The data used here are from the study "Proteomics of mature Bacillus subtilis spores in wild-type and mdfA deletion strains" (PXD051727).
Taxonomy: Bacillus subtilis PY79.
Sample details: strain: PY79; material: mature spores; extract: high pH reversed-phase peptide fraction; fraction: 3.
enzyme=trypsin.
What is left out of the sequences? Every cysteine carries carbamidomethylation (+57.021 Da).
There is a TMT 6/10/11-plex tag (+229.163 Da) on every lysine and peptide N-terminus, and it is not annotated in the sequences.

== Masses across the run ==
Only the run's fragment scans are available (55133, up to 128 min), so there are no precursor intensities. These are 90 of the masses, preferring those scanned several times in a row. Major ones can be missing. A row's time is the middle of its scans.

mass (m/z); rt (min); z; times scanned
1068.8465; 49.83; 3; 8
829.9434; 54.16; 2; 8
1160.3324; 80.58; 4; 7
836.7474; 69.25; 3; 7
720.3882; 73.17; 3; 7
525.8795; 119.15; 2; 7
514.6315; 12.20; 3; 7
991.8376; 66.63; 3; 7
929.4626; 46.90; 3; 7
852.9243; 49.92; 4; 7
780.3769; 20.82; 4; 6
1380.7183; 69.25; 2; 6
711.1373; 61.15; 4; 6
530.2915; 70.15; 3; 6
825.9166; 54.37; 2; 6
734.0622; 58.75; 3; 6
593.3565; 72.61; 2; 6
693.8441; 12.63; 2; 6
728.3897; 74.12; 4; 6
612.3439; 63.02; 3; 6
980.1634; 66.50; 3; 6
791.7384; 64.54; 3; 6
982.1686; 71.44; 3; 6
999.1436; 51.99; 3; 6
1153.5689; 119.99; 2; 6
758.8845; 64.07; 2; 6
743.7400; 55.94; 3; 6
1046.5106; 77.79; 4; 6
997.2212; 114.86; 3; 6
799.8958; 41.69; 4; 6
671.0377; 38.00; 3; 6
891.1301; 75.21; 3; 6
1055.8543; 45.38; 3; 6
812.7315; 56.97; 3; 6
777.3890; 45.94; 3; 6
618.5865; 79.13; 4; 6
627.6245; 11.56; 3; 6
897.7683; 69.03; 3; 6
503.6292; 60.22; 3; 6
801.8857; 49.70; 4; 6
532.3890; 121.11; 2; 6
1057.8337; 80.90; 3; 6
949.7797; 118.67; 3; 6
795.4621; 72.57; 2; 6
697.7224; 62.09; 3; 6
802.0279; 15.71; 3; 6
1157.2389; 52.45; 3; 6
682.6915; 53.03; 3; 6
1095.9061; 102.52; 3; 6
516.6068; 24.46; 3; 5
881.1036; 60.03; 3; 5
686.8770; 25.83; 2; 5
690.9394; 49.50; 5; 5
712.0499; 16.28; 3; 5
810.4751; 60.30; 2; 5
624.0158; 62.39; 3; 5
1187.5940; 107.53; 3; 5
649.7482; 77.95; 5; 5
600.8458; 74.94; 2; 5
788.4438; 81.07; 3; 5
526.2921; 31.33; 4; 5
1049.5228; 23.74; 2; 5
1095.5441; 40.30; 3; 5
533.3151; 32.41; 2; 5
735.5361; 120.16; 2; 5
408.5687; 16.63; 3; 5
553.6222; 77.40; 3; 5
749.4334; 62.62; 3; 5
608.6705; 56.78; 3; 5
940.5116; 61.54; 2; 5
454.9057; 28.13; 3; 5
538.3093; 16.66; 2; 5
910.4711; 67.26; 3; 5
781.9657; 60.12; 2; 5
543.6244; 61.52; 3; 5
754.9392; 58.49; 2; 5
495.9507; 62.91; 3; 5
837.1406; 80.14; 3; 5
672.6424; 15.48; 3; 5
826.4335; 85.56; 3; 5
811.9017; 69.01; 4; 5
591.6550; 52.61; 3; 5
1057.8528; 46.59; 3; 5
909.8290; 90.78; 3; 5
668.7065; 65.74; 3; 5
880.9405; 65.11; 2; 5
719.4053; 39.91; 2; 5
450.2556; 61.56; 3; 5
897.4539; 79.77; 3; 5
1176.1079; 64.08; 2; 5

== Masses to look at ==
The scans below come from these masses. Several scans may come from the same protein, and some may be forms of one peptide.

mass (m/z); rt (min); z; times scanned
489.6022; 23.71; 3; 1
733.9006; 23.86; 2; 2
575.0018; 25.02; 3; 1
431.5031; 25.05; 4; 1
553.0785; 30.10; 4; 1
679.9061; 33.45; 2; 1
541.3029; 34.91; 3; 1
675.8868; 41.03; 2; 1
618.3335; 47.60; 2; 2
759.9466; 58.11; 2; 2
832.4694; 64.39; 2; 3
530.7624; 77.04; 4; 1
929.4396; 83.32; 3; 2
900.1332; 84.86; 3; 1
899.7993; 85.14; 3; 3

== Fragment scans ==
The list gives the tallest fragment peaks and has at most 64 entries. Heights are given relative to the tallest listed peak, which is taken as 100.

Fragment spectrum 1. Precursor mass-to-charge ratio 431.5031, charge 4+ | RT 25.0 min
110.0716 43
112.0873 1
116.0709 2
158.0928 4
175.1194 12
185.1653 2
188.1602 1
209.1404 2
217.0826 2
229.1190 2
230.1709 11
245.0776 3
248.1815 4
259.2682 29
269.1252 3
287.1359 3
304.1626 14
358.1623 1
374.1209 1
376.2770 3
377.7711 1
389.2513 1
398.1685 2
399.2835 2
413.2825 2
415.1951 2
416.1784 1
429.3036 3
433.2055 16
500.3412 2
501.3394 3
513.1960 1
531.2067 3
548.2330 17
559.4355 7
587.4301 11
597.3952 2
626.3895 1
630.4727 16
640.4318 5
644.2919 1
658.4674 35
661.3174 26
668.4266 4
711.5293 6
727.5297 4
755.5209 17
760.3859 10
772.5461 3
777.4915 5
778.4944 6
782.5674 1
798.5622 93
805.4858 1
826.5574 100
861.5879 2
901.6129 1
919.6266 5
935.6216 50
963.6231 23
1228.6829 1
Ion assignments: 175.1194: y1+, 304.1626: y2+, 433.2055: y3+, 548.2330: y4+, 661.3174: y5+, 760.3859: y6+, 587.4301: b1+, 658.4674: b2+, 755.5209: b3+, 826.5574: b4+, 963.6231: b5+, 158.0928: y1-NH3+, 287.1359: y2-NH3+, 415.1951: y3-H2O+, 416.1784: y3-NH3+, 531.2067: y4-NH3+, 644.2919: y5-NH3+, 559.4355: a1+, 630.4727: a2+, 727.5297: a3+, 798.5622: a4+, 935.6216: a5+, 217.0826: int(DE-CO), 229.1190: int(ID), 245.0776: int(DE), 358.1623: int(IDE), 374.1209: int(DEE), 110.0716: imm. H, 112.0873: imm. R-NH3, 230.1709: intact tag
First choice: KAPAHVIDEER
Chance of being right: 99%
From: Valine--tRNA ligase (valS, Q05873)

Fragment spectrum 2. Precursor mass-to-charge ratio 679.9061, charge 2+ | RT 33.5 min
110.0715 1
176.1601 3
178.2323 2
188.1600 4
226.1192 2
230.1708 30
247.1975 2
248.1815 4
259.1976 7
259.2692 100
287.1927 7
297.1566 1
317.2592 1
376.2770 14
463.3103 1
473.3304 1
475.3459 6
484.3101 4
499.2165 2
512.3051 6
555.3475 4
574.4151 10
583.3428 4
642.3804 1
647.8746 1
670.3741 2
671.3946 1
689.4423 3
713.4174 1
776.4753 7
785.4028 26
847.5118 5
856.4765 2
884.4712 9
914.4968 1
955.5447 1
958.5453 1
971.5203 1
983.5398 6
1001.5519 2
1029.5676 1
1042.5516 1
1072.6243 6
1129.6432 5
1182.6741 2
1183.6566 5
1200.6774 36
Ion assignments: 376.2770: y1+, 689.4423: y4+, 776.4753: y5+, 583.3428: b4+, 670.3741: b5+, 983.5398: b8+, 555.3475: a4+, 642.3804: a5+, 955.5447: a8+, 671.3946: precursor-NH3++, 230.1708: intact tag
First choice: QGAPSAIEK
Chance of being right: 50%
Competing matches: QGPASAIEK - 35%
From: Uncharacterized protein YbxB (ybxB, P37872), if the peptide is right

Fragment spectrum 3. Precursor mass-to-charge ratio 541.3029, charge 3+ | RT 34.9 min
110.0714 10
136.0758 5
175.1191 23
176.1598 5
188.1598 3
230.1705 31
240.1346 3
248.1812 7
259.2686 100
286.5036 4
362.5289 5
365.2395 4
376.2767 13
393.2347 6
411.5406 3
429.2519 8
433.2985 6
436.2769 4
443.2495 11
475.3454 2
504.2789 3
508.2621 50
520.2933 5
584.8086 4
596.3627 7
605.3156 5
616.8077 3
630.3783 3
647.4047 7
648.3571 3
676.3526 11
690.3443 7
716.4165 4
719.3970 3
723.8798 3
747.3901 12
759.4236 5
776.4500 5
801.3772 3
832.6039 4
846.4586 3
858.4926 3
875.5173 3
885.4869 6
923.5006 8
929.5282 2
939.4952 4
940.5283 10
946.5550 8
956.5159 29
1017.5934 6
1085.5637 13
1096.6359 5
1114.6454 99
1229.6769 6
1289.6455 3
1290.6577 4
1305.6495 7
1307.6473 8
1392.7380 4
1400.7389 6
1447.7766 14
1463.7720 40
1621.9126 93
Ion assignments: 175.1191: y1+, 647.4047: y3+, 776.4500: y4+, 875.5173: y5+, 946.5550: y6+, 1017.5934: y7+, 1114.6454: y8+, 1229.6769: y9+, 393.2347: b1+, 508.2621: b2+, 605.3156: b3+, 676.3526: b4+, 747.3901: b5+, 846.4586: b6+, 1447.7766: b9+, 630.3783: y3-NH3+, 759.4236: y4-NH3+, 858.4926: y5-NH3+, 929.5282: y6-NH3+, 1096.6359: y8-H2O+, 365.2395: a1+, 648.3571: a4+, 719.3970: a5+, 240.1346: int(PAA), 136.0758: imm. Y, 230.1705: intact tag
First choice: YDPAAVEKDR
Chance of being right: 99%
From: Valine--tRNA ligase (valS, Q05873)

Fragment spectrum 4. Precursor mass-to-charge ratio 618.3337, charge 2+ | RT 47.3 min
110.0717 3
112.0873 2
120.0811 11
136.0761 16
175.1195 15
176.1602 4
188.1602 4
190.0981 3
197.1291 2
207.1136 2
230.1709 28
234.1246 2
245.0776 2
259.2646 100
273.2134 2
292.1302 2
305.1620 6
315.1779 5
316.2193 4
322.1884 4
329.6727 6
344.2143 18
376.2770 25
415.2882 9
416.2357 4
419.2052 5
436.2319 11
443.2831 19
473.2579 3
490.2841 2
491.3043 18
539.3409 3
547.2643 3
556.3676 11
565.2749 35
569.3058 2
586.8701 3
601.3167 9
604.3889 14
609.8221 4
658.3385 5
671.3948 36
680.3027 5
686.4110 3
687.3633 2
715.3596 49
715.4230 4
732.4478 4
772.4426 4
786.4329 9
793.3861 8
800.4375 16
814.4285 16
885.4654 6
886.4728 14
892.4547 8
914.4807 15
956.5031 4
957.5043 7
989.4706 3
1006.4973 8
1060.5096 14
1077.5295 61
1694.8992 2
Ion assignments: 175.1195: y1+, 322.1884: y2+, 436.2319: y3+, 565.2749: y4+, 680.3027: y5+, 793.3861: y6+, 892.4547: y7+, 344.2143: b1+, 443.2831: b2+, 556.3676: b3+, 671.3948: b4+, 800.4375: b5+, 914.4807: b6+, 305.1620: y2-NH3+, 419.2052: y3-NH3+, 547.2643: y4-H2O+, 539.3409: b3-NH3+, 316.2193: a1+, 415.2882: a2+, 772.4426: a5+, 609.8221: precursor-NH3++, 112.0873: imm. R-NH3, 120.0811: imm. F, 230.1709: intact tag
First choice: NVLDENFR
Chance of being right: 99%
From: Uncharacterized membrane protein YndM (yndM, O31816)
Probable co-eluting peptide: ADGQGGVAAYQIDK/3 at m/z 617.67, with 376.2770: y1+, 416.2357: b2+, 473.2579: b3+, 491.3043: y2+, 601.3167: b4+, 604.3889: y3+, 658.3385: b5+, 715.3596: b6+, 732.4478: y4+, 814.4285: b7+, 885.4654: b8+, 956.5031: b9+

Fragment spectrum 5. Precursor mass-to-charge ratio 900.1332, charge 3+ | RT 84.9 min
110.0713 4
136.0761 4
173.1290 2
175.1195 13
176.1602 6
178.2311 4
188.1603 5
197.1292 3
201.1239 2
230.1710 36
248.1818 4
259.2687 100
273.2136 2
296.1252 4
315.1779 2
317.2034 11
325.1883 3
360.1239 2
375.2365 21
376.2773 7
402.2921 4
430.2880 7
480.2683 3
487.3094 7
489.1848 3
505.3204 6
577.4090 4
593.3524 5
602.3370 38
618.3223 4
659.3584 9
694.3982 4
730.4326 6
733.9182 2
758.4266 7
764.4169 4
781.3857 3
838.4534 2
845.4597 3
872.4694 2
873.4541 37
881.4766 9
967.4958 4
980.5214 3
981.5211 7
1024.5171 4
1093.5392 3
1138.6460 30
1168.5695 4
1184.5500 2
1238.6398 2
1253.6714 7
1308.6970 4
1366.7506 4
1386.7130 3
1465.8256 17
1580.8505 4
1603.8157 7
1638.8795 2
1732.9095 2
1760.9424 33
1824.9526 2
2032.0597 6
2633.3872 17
Ion assignments: 175.1195: y1+, 375.2365: y3+, 618.3223: y6+, 781.3857: y7+, 1138.6460: y8+, 1253.6714: y9+, 1366.7506: y10+, 1465.8256: y11+, 1580.8505: y12+, 1824.9526: y14+, 317.2034: b1+, 430.2880: b2+, 487.3094: b3+, 602.3370: b4+, 659.3584: b5+, 758.4266: b6+, 873.4541: b7+, 1760.9424: y14-CH4SO+, 2032.0597: y17-CH4SO+, 1168.5695: b10-CH4SO+, 402.2921: a2+, 730.4326: a6+, 845.4597: a7+, 360.1239: int(DPM(+15.99)), 136.0761: imm. Y, 230.1710: intact tag
First choice: SLGN(+0.98)GVDPM(+15.99)DVIDKYGADSLR picked at isotope +1
Chance of being right: 90%
From: Valine--tRNA ligase (valS, Q05873)

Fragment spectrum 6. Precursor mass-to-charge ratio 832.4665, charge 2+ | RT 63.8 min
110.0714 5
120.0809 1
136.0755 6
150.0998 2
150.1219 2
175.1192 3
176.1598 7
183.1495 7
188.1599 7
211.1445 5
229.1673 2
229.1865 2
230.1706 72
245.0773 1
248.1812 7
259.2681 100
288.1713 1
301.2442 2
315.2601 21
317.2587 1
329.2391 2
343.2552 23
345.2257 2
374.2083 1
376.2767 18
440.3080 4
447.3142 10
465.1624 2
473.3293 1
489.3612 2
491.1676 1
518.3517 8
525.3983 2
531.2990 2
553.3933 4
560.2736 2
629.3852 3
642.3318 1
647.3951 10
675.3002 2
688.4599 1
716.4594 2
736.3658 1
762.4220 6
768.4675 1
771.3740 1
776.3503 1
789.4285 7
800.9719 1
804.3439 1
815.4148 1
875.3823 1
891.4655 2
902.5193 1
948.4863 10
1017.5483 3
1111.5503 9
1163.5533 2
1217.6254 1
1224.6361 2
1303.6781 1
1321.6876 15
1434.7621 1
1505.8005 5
Ion assignments: 376.2767: y1+, 447.3142: y2+, 518.3517: y3+, 647.3951: y4+, 762.4220: y5+, 891.4655: y6+, 948.4863: y7+, 1111.5503: y8+, 1224.6361: y9+, 1321.6876: y10+, 343.2552: b1+, 440.3080: b2+, 553.3933: b3+, 716.4594: b4+, 902.5193: b6+, 1017.5483: b7+, 1217.6254: b9+, 629.3852: y4-H2O+, 1303.6781: y10-H2O+, 315.2601: a1+, 525.3983: a3+, 688.4599: a4+, 374.2083: int(PLY), 465.1624: int(YGED), 560.2736: int(PLYGE), 675.3002: int(PLYGED), 136.0755: imm. Y, 230.1706: intact tag
First choice: LPLYGEDEAAK
Chance of being right: 99%
From: Valine--tRNA ligase (valS, Q05873)

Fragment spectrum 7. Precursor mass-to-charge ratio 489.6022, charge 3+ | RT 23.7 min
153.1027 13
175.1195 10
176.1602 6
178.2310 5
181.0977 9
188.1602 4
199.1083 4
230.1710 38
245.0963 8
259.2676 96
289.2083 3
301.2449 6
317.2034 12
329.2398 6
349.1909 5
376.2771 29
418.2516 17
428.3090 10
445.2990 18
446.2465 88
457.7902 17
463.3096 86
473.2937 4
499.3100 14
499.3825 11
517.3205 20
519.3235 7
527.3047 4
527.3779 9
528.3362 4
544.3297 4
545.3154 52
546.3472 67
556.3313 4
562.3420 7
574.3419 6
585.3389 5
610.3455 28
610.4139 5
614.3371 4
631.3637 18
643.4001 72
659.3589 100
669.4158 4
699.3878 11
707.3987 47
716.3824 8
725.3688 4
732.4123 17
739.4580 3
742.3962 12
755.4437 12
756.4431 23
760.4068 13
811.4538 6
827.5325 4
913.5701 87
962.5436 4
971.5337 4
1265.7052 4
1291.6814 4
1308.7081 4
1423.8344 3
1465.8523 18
Ion assignments: 376.2771: y1+, 463.3096: y2+, 610.3455: y3+, 707.3987: y4+, 317.2034: b1+, 446.2465: b2+, 545.3154: b3+, 659.3589: b4+, 760.4068: b5+, 445.2990: y2-H2O+, 546.3472: y3-CH4SO+, 643.4001: y4-CH4SO+, 527.3047: b3-H2O+, 742.3962: b5-H2O+, 289.2083: a1+, 418.2516: a2+, 517.3205: a3+, 631.3637: a4+, 732.4123: a5+, 181.0977: int(TP-H2O), 199.1083: int(TP), 245.0963: int(PM(+15.99)), 230.1710: intact tag
First choice: SEVNTPM(+15.99)SK
Chance of being right: 99%
From: Valine--tRNA ligase (valS, Q05873)

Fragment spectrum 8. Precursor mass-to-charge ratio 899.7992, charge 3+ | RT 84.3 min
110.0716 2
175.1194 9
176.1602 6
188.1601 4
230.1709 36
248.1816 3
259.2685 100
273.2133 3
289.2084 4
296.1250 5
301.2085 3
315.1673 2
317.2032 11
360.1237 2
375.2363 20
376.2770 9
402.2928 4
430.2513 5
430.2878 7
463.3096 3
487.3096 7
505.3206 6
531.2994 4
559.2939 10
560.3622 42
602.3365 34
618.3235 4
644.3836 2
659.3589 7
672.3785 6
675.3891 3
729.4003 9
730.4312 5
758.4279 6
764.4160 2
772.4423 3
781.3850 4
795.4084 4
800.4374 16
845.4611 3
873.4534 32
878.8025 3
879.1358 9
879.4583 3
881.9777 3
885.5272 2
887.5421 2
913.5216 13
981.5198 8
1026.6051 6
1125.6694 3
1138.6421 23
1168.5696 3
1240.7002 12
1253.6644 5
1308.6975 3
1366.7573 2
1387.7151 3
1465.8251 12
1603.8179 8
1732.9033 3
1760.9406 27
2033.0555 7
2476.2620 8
Ion assignments: 175.1194: y1+, 375.2363: y3+, 618.3235: y6+, 781.3850: y7+, 1138.6421: y8+, 1253.6644: y9+, 1366.7573: y10+, 1465.8251: y11+, 317.2032: b1+, 430.2878: b2+, 487.3096: b3+, 602.3365: b4+, 659.3589: b5+, 758.4279: b6+, 873.4534: b7+, 1760.9406: y14-CH4SO+, 1168.5696: b10-CH4SO+, 289.2084: a1+, 402.2928: a2+, 730.4312: a6+, 845.4611: a7+, 360.1237: int(DPM(+15.99)), 230.1709: intact tag
First choice: SLGN(+0.98)GVDPM(+15.99)DVIDKYGADSLR
Chance of being right: 99%
From: Valine--tRNA ligase (valS, Q05873)

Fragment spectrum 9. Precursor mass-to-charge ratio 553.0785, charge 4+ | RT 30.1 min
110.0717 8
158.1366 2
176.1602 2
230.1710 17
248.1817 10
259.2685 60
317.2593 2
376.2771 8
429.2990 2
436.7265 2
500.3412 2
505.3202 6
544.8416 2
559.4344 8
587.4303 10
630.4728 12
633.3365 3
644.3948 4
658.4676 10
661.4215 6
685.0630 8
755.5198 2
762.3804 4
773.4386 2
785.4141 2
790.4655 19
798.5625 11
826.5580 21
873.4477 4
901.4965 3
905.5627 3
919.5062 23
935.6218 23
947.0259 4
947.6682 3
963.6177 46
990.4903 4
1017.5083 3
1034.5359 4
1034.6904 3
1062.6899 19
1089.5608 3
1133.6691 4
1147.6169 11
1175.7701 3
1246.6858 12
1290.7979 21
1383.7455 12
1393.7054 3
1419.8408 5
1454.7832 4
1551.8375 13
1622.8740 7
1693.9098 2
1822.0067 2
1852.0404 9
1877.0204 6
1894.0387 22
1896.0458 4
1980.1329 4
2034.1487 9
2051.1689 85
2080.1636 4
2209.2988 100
Relative to scan 1, this peptide measures about 486.30 Da heavier. Recurring here: scan 1's b1+, b2+, b3+, b4+ and b5+. Moved by the same mass: that scan's y1+ to 661.4215 (y3+ here), y2+ to 790.4655 (y4+ here), y3+ to 919.5062 (y5+ here), y4+ to 1034.5359 (y6+ here), y5+ to 1147.6169 (y7+ here).
Ion assignments: 376.2771: y1+, 505.3202: y2+, 661.4215: y3+, 790.4655: y4+, 919.5062: y5+, 1034.5359: y6+, 1147.6169: y7+, 1246.6858: y8+, 1383.7455: y9+, 1454.7832: y10+, 1551.8375: y11+, 1622.8740: y12+, 587.4303: b1+, 658.4676: b2+, 755.5198: b3+, 826.5580: b4+, 963.6177: b5+, 1062.6899: b6+, 1175.7701: b7+, 1290.7979: b8+, 1419.8408: b9+, 644.3948: y3-NH3+, 773.4386: y4-NH3+, 901.4965: y5-H2O+, 1017.5083: y6-NH3+, 559.4344: a1+, 630.4728: a2+, 798.5625: a4+, 935.6218: a5+, 1034.6904: a6+, 2209.2988: precursor+, 633.3365: int(PAHVID), 110.0717: imm. H, 230.1710: intact tag
First choice: KAPAHVIDEEREK
Chance of being right: 99%
From: Valine--tRNA ligase (valS, Q05873)

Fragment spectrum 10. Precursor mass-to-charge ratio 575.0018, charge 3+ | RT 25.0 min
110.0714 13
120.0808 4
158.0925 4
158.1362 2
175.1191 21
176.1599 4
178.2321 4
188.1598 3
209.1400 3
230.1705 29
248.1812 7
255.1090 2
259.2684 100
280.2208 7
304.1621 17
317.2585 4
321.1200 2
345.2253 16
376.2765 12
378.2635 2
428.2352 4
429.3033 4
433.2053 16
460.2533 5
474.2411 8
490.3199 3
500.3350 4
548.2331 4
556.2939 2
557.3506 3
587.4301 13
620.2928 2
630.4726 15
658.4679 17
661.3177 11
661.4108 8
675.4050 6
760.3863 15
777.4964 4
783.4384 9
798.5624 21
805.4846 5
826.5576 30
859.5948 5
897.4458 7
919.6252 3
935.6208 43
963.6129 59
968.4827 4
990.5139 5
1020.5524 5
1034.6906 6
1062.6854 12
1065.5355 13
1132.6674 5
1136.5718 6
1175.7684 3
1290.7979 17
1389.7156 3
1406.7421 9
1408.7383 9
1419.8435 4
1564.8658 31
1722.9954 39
Same neutral mass as scan 1, in a different charge state and at about the same time. Shared peaks include that scan's b4+, b5+, y1+, y2+, y3+, y4+, y5+ and y6+.
Ion assignments: 175.1191: y1+, 304.1621: y2+, 433.2053: y3+, 548.2331: y4+, 661.3177: y5+, 760.3863: y6+, 897.4458: y7+, 968.4827: y8+, 1065.5355: y9+, 1136.5718: y10+, 587.4301: b1+, 658.4679: b2+, 378.2635: b3++, 826.5576: b4+, 963.6129: b5+, 1062.6854: b6+, 1175.7684: b7+, 1290.7979: b8+, 1419.8435: b9+, 158.0925: y1-NH3+, 630.4726: a2+, 798.5624: a4+, 935.6208: a5+, 1034.6906: a6+, 1722.9954: precursor+, 110.0714: imm. H, 230.1705: intact tag
First choice: KAPAHVIDEER
Chance of being right: 99%
From: Valine--tRNA ligase (valS, Q05873)

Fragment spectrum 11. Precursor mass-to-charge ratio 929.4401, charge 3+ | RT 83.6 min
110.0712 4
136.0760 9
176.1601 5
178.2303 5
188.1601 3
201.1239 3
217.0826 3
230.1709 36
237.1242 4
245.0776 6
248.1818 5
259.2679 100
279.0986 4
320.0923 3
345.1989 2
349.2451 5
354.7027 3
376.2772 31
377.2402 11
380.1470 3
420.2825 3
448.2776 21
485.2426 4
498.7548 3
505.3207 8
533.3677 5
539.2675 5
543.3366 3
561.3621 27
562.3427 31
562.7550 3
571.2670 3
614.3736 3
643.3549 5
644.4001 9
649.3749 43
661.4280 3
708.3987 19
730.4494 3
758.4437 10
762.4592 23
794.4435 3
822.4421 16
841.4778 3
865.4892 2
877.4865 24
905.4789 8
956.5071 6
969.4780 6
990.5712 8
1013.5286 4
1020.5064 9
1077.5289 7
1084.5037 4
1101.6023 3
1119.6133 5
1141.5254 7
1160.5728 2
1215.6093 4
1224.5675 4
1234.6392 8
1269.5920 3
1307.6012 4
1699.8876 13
Ion assignments: 376.2772: y1+, 505.3207: y2+, 562.3427: y3+, 649.3749: y4+, 762.4592: y5+, 877.4865: y6+, 990.5712: y7+, 1119.6133: y8+, 1234.6392: y9+, 377.2402: b1+, 448.2776: b2+, 561.3621: b3+, 969.4780: b6+, 1084.5037: b7+, 1141.5254: b8+, 1101.6023: y8-H2O+, 1224.5675: b9-CH4SO+, 349.2451: a1+, 420.2825: a2+, 533.3677: a3+, 201.1239: int(LS), 217.0826: int(DE-CO), 245.0776: int(DE), 279.0986: int(YD), 320.0923: int(DGM(+15.99)), 380.1470: int(TYD), 136.0760: imm. Y, 230.1709: intact tag
First choice: FALM(+31.99)NMDGM(+15.99)TYDELDLSGEK
Chance of being right: 45%
Competing matches: FALMNM(+31.99)DGM(+15.99)TYDELDLSGEK - 40%
From: Valine--tRNA ligase (valS, Q05873)

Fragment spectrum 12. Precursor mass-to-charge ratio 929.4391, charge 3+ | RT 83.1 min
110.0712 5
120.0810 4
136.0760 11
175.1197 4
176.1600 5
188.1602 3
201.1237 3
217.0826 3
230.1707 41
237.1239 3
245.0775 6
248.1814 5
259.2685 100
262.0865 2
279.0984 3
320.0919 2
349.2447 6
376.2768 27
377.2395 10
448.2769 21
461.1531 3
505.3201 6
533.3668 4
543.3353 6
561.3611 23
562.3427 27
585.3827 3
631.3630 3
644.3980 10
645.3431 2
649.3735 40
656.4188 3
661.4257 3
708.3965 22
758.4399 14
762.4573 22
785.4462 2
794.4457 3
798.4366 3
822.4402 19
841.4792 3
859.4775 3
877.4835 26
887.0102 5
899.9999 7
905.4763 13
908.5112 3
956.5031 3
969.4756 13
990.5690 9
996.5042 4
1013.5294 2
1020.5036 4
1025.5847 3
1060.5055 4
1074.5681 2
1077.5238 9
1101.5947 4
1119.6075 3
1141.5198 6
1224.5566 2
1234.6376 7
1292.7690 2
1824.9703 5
Ion assignments: 376.2768: y1+, 505.3201: y2+, 562.3427: y3+, 649.3735: y4+, 762.4573: y5+, 877.4835: y6+, 990.5690: y7+, 1119.6075: y8+, 1234.6376: y9+, 377.2395: b1+, 448.2769: b2+, 561.3611: b3+, 969.4756: b6+, 1141.5198: b8+, 631.3630: y4-H2O+, 859.4775: y6-H2O+, 1101.5947: y8-H2O+, 1224.5566: b9-CH4SO+, 349.2447: a1+, 533.3668: a3+, 201.1237: int(LS), 217.0826: int(DE-CO), 245.0775: int(DE), 279.0984: int(YD), 320.0919: int(DGM(+15.99)), 120.0810: imm. F, 136.0760: imm. Y, 230.1707: intact tag
First choice: FALM(+31.99)NMDGM(+15.99)TYDELDLSGEK
Chance of being right: 55%
Competing matches: FALMNM(+31.99)DGM(+15.99)TYDELDLSGEK - 30%
From: Valine--tRNA ligase (valS, Q05873)

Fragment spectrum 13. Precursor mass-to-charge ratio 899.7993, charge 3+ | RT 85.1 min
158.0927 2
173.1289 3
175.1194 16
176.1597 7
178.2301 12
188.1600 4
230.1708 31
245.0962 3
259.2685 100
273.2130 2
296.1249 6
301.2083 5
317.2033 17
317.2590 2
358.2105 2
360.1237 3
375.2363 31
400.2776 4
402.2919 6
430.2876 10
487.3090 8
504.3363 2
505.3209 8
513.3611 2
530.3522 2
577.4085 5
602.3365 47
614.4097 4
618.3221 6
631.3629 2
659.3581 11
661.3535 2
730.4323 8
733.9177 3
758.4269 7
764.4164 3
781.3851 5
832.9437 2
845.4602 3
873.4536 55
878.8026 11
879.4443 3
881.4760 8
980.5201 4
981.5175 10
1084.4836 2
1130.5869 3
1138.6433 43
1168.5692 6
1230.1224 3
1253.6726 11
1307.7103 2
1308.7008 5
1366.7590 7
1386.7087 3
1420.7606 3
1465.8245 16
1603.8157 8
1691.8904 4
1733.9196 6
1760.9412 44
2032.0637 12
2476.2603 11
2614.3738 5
Same precursor as scan 8. Recurring here: scan 8's y1+, y3+, y6+, y7+, y8+, y9+, y10+ and y11+.
Ion assignments: 175.1194: y1+, 375.2363: y3+, 618.3221: y6+, 781.3851: y7+, 1138.6433: y8+, 1253.6726: y9+, 1366.7590: y10+, 1465.8245: y11+, 317.2033: b1+, 430.2876: b2+, 487.3090: b3+, 602.3365: b4+, 659.3581: b5+, 758.4269: b6+, 873.4536: b7+, 158.0927: y1-NH3+, 358.2105: y3-NH3+, 1760.9412: y14-CH4SO+, 2032.0637: y17-CH4SO+, 1168.5692: b10-CH4SO+, 402.2919: a2+, 631.3629: a5+, 730.4323: a6+, 845.4602: a7+, 245.0962: int(PM(+15.99)), 360.1237: int(DPM(+15.99)), 230.1708: intact tag
First choice: SLGN(+0.98)GVDPM(+15.99)DVIDKYGADSLR
Chance of being right: 99%
From: Valine--tRNA ligase (valS, Q05873)

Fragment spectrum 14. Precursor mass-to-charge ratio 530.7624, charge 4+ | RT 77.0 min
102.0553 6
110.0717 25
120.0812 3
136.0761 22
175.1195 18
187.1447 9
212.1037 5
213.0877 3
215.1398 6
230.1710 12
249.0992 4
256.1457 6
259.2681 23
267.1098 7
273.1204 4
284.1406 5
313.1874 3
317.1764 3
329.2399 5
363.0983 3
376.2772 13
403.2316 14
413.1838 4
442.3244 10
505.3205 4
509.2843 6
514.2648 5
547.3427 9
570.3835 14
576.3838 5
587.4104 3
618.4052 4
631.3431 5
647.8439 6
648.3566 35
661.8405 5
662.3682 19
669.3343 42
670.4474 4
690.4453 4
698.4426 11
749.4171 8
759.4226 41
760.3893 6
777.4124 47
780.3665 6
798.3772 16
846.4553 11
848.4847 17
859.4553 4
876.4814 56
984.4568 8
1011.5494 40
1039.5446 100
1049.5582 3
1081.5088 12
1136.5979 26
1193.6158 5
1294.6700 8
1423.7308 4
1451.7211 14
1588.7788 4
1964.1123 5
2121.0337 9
Ion assignments: 175.1195: y1+, 403.2316: y3+, 669.3343: y5+, 798.3772: y6+, 984.4568: y7+, 1081.5088: y8+, 777.4124: b4+, 876.4814: b5+, 1039.5446: b6+, 1136.5979: b7+, 661.8405: b8++, 1451.7211: b9+, 1588.7788: b10+, 273.1204: y2-NH3+, 514.2648: y4-H2O+, 780.3665: y6-H2O+, 631.3431: b3-NH3+, 760.3893: b4-NH3+, 859.4553: b5-NH3+, 749.4171: a4+, 848.4847: a5+, 1011.5494: a6+, 1423.7308: a9+, 249.0992: int(EH-H2O), 256.1457: int(PW-CO), 267.1098: int(EH), 284.1406: int(PW), 413.1838: int(PWE), 102.0553: imm. E, 110.0717: imm. H, 120.0812: imm. F, 136.0761: imm. Y, 230.1710: intact tag
First choice: RFDEVYPWEHELDR
Chance of being right: 90%
From: UPF0047 protein YugU (yugU, O05243)

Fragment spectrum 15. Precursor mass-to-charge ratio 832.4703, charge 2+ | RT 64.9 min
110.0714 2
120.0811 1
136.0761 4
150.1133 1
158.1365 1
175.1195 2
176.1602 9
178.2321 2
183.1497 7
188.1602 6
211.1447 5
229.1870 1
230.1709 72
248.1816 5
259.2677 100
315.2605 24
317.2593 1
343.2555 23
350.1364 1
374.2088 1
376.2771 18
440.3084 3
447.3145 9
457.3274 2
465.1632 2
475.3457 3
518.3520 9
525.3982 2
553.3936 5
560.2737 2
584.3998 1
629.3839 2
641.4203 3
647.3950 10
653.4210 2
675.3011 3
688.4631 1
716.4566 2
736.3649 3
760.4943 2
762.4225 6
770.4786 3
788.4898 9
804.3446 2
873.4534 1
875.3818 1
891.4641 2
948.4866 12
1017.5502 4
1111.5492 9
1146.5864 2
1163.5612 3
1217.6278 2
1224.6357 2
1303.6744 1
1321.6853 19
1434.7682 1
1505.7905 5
The same precursor as scan 6. Recurring here: scan 6's y3+, y4+, y5+, y6+, y7+, y8+, y9+ and y10+.
Ion assignments: 376.2771: y1+, 447.3145: y2+, 518.3520: y3+, 647.3950: y4+, 762.4225: y5+, 891.4641: y6+, 948.4866: y7+, 1111.5492: y8+, 1224.6357: y9+, 1321.6853: y10+, 343.2555: b1+, 440.3084: b2+, 553.3936: b3+, 716.4566: b4+, 1017.5502: b7+, 1146.5864: b8+, 1217.6278: b9+, 629.3839: y4-H2O+, 873.4534: y6-H2O+, 1303.6744: y10-H2O+, 315.2605: a1+, 525.3982: a3+, 688.4631: a4+, 350.1364: int(YGE), 374.2088: int(PLY), 465.1632: int(YGED), 560.2737: int(PLYGE), 675.3011: int(PLYGED), 136.0761: imm. Y, 230.1709: intact tag
First choice: LPLYGEDEAAK
Chance of being right: 99%
From: Valine--tRNA ligase (valS, Q05873)

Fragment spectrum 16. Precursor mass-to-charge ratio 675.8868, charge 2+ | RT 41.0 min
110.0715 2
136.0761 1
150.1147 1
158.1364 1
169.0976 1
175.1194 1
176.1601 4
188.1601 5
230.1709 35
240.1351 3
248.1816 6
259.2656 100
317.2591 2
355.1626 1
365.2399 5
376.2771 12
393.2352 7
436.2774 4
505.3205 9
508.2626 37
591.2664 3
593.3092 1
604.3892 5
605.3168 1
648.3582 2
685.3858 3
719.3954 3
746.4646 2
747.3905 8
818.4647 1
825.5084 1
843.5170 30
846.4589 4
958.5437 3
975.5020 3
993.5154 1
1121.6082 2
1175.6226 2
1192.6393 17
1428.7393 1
Relative to scan 3, this peptide measures about 271.13 Da lighter. Shared peaks include that scan's b1+, b2+, b3+, b5+ and b6+. Moved by the same mass: that scan's y3+ to 376.2771 (y1+ here), y4+ to 505.3205 (y2+ here), y5+ to 604.3892 (y3+ here), y7+ to 746.4646 (y5+ here), y8+ to 843.5170 (y6+ here).
Ion assignments: 376.2771: y1+, 505.3205: y2+, 604.3892: y3+, 746.4646: y5+, 843.5170: y6+, 958.5437: y7+, 393.2352: b1+, 508.2626: b2+, 605.3168: b3+, 747.3905: b5+, 846.4589: b6+, 975.5020: b7+, 825.5084: y6-H2O+, 365.2399: a1+, 719.3954: a5+, 818.4647: a6+, 240.1351: int(PAA), 355.1626: int(DPAA), 136.0761: imm. Y, 230.1709: intact tag
First choice: YDPAAVEK
Chance of being right: 99%
From: Valine--tRNA ligase (valS, Q05873)

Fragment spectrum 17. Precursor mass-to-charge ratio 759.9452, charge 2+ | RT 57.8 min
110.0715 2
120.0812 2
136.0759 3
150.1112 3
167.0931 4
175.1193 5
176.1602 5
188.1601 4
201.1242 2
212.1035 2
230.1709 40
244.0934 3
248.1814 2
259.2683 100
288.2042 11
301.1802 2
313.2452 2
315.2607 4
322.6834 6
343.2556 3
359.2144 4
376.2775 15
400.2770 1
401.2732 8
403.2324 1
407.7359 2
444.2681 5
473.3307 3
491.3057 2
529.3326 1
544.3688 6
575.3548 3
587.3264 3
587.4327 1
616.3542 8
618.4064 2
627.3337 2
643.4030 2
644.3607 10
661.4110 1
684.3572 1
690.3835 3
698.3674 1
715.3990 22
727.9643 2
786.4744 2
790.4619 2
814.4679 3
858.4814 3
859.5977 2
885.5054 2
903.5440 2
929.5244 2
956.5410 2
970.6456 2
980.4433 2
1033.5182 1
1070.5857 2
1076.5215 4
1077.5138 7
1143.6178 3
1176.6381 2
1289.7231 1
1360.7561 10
Ion assignments: 376.2775: y1+, 491.3057: y2+, 661.4110: y4+, 790.4619: y5+, 903.5440: y6+, 1176.6381: y9+, 343.2556: b1+, 400.2770: b2+, 616.3542: b4+, 858.4814: b6+, 929.5244: b7+, 1143.6178: b9+, 643.4030: y4-H2O+, 315.2607: a1+, 473.3307: a3+, 230.1709: intact tag
First choice: IGTDIEAVDK
Chance of being right: 99%
From: Valine--tRNA ligase (valS, Q05873)

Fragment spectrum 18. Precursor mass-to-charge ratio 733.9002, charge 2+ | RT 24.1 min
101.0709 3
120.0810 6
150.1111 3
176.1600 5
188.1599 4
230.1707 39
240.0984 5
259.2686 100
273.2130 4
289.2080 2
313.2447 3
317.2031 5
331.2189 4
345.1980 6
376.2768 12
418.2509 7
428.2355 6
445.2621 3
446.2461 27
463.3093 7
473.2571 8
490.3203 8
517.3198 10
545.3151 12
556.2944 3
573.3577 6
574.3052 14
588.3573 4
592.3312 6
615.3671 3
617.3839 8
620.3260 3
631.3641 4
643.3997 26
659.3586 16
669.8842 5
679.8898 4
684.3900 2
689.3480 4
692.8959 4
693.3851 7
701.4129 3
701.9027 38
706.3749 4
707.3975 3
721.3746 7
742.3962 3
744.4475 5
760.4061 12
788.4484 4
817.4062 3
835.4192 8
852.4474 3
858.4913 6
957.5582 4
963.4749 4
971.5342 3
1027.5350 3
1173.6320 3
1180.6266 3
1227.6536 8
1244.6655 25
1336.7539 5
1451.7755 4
Same neutral mass as scan 7, in a different charge state and at about the same time. Shared peaks include scan 7's b1+, b2+, b3+, b4+, b5+, y1+, y2+ and y4+.
Ion assignments: 376.2768: y1+, 463.3093: y2+, 707.3975: y4+, 317.2031: b1+, 446.2461: b2+, 545.3151: b3+, 659.3586: b4+, 760.4061: b5+, 592.3312: y3-H2O+, 643.3997: y4-CH4SO+, 345.1980: y4-H2O++, 744.4475: y5-CH4SO+, 858.4913: y6-CH4SO+, 957.5582: y7-CH4SO+, 428.2355: b2-H2O+, 742.3962: b5-H2O+, 1027.5350: b8-CH4SO+, 289.2080: a1+, 418.2509: a2+, 517.3198: a3+, 631.3641: a4+, 701.9027: precursor-CH4SO++, 230.1707: intact tag
First choice: SEVNTPM(+15.99)SK
Chance of being right: 99%
From: Valine--tRNA ligase (valS, Q05873)

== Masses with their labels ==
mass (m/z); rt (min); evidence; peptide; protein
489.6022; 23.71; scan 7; SEVNTPM(+15.99)SK; valS
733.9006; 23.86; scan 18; SEVNTPM(+15.99)SK; valS
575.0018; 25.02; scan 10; KAPAHVIDEER; valS
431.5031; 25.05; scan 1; KAPAHVIDEER; valS
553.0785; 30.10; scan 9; KAPAHVIDEEREK; valS
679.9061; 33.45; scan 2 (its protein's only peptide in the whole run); QGAPSAIEK (only a guess); ybxB, if the peptide is right (rests on one peptide)
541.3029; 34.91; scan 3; YDPAAVEKDR; valS
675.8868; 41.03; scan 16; YDPAAVEK; valS
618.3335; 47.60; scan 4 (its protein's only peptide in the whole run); NVLDENFR; yndM (rests on one peptide)
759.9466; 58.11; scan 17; IGTDIEAVDK; valS
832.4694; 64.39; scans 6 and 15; LPLYGEDEAAK; valS
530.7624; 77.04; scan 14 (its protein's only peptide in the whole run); RFDEVYPWEHELDR; yugU (rests on one peptide)
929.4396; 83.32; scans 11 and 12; FALM(+31.99)NMDGM(+15.99)TYDELDLSGEK (site uncertain); valS
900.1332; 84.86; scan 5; SLGN(+0.98)GVDPM(+15.99)DVIDKYGADSLR picked at isotope +1; valS
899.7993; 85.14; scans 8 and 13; SLGN(+0.98)GVDPM(+15.99)DVIDKYGADSLR; valS

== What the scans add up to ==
- Scans 1, 3, 5, 6, 7, 8, 9, 10, 11, 12, 13, 15, 16, 17 and 18: 9 peptides of Valine--tRNA ligase (valS, Q05873). These scans cover residues 12-21, 529-549, 585-604, 656-666, 742-750, 785-794 and 848-860 of its 880 residues.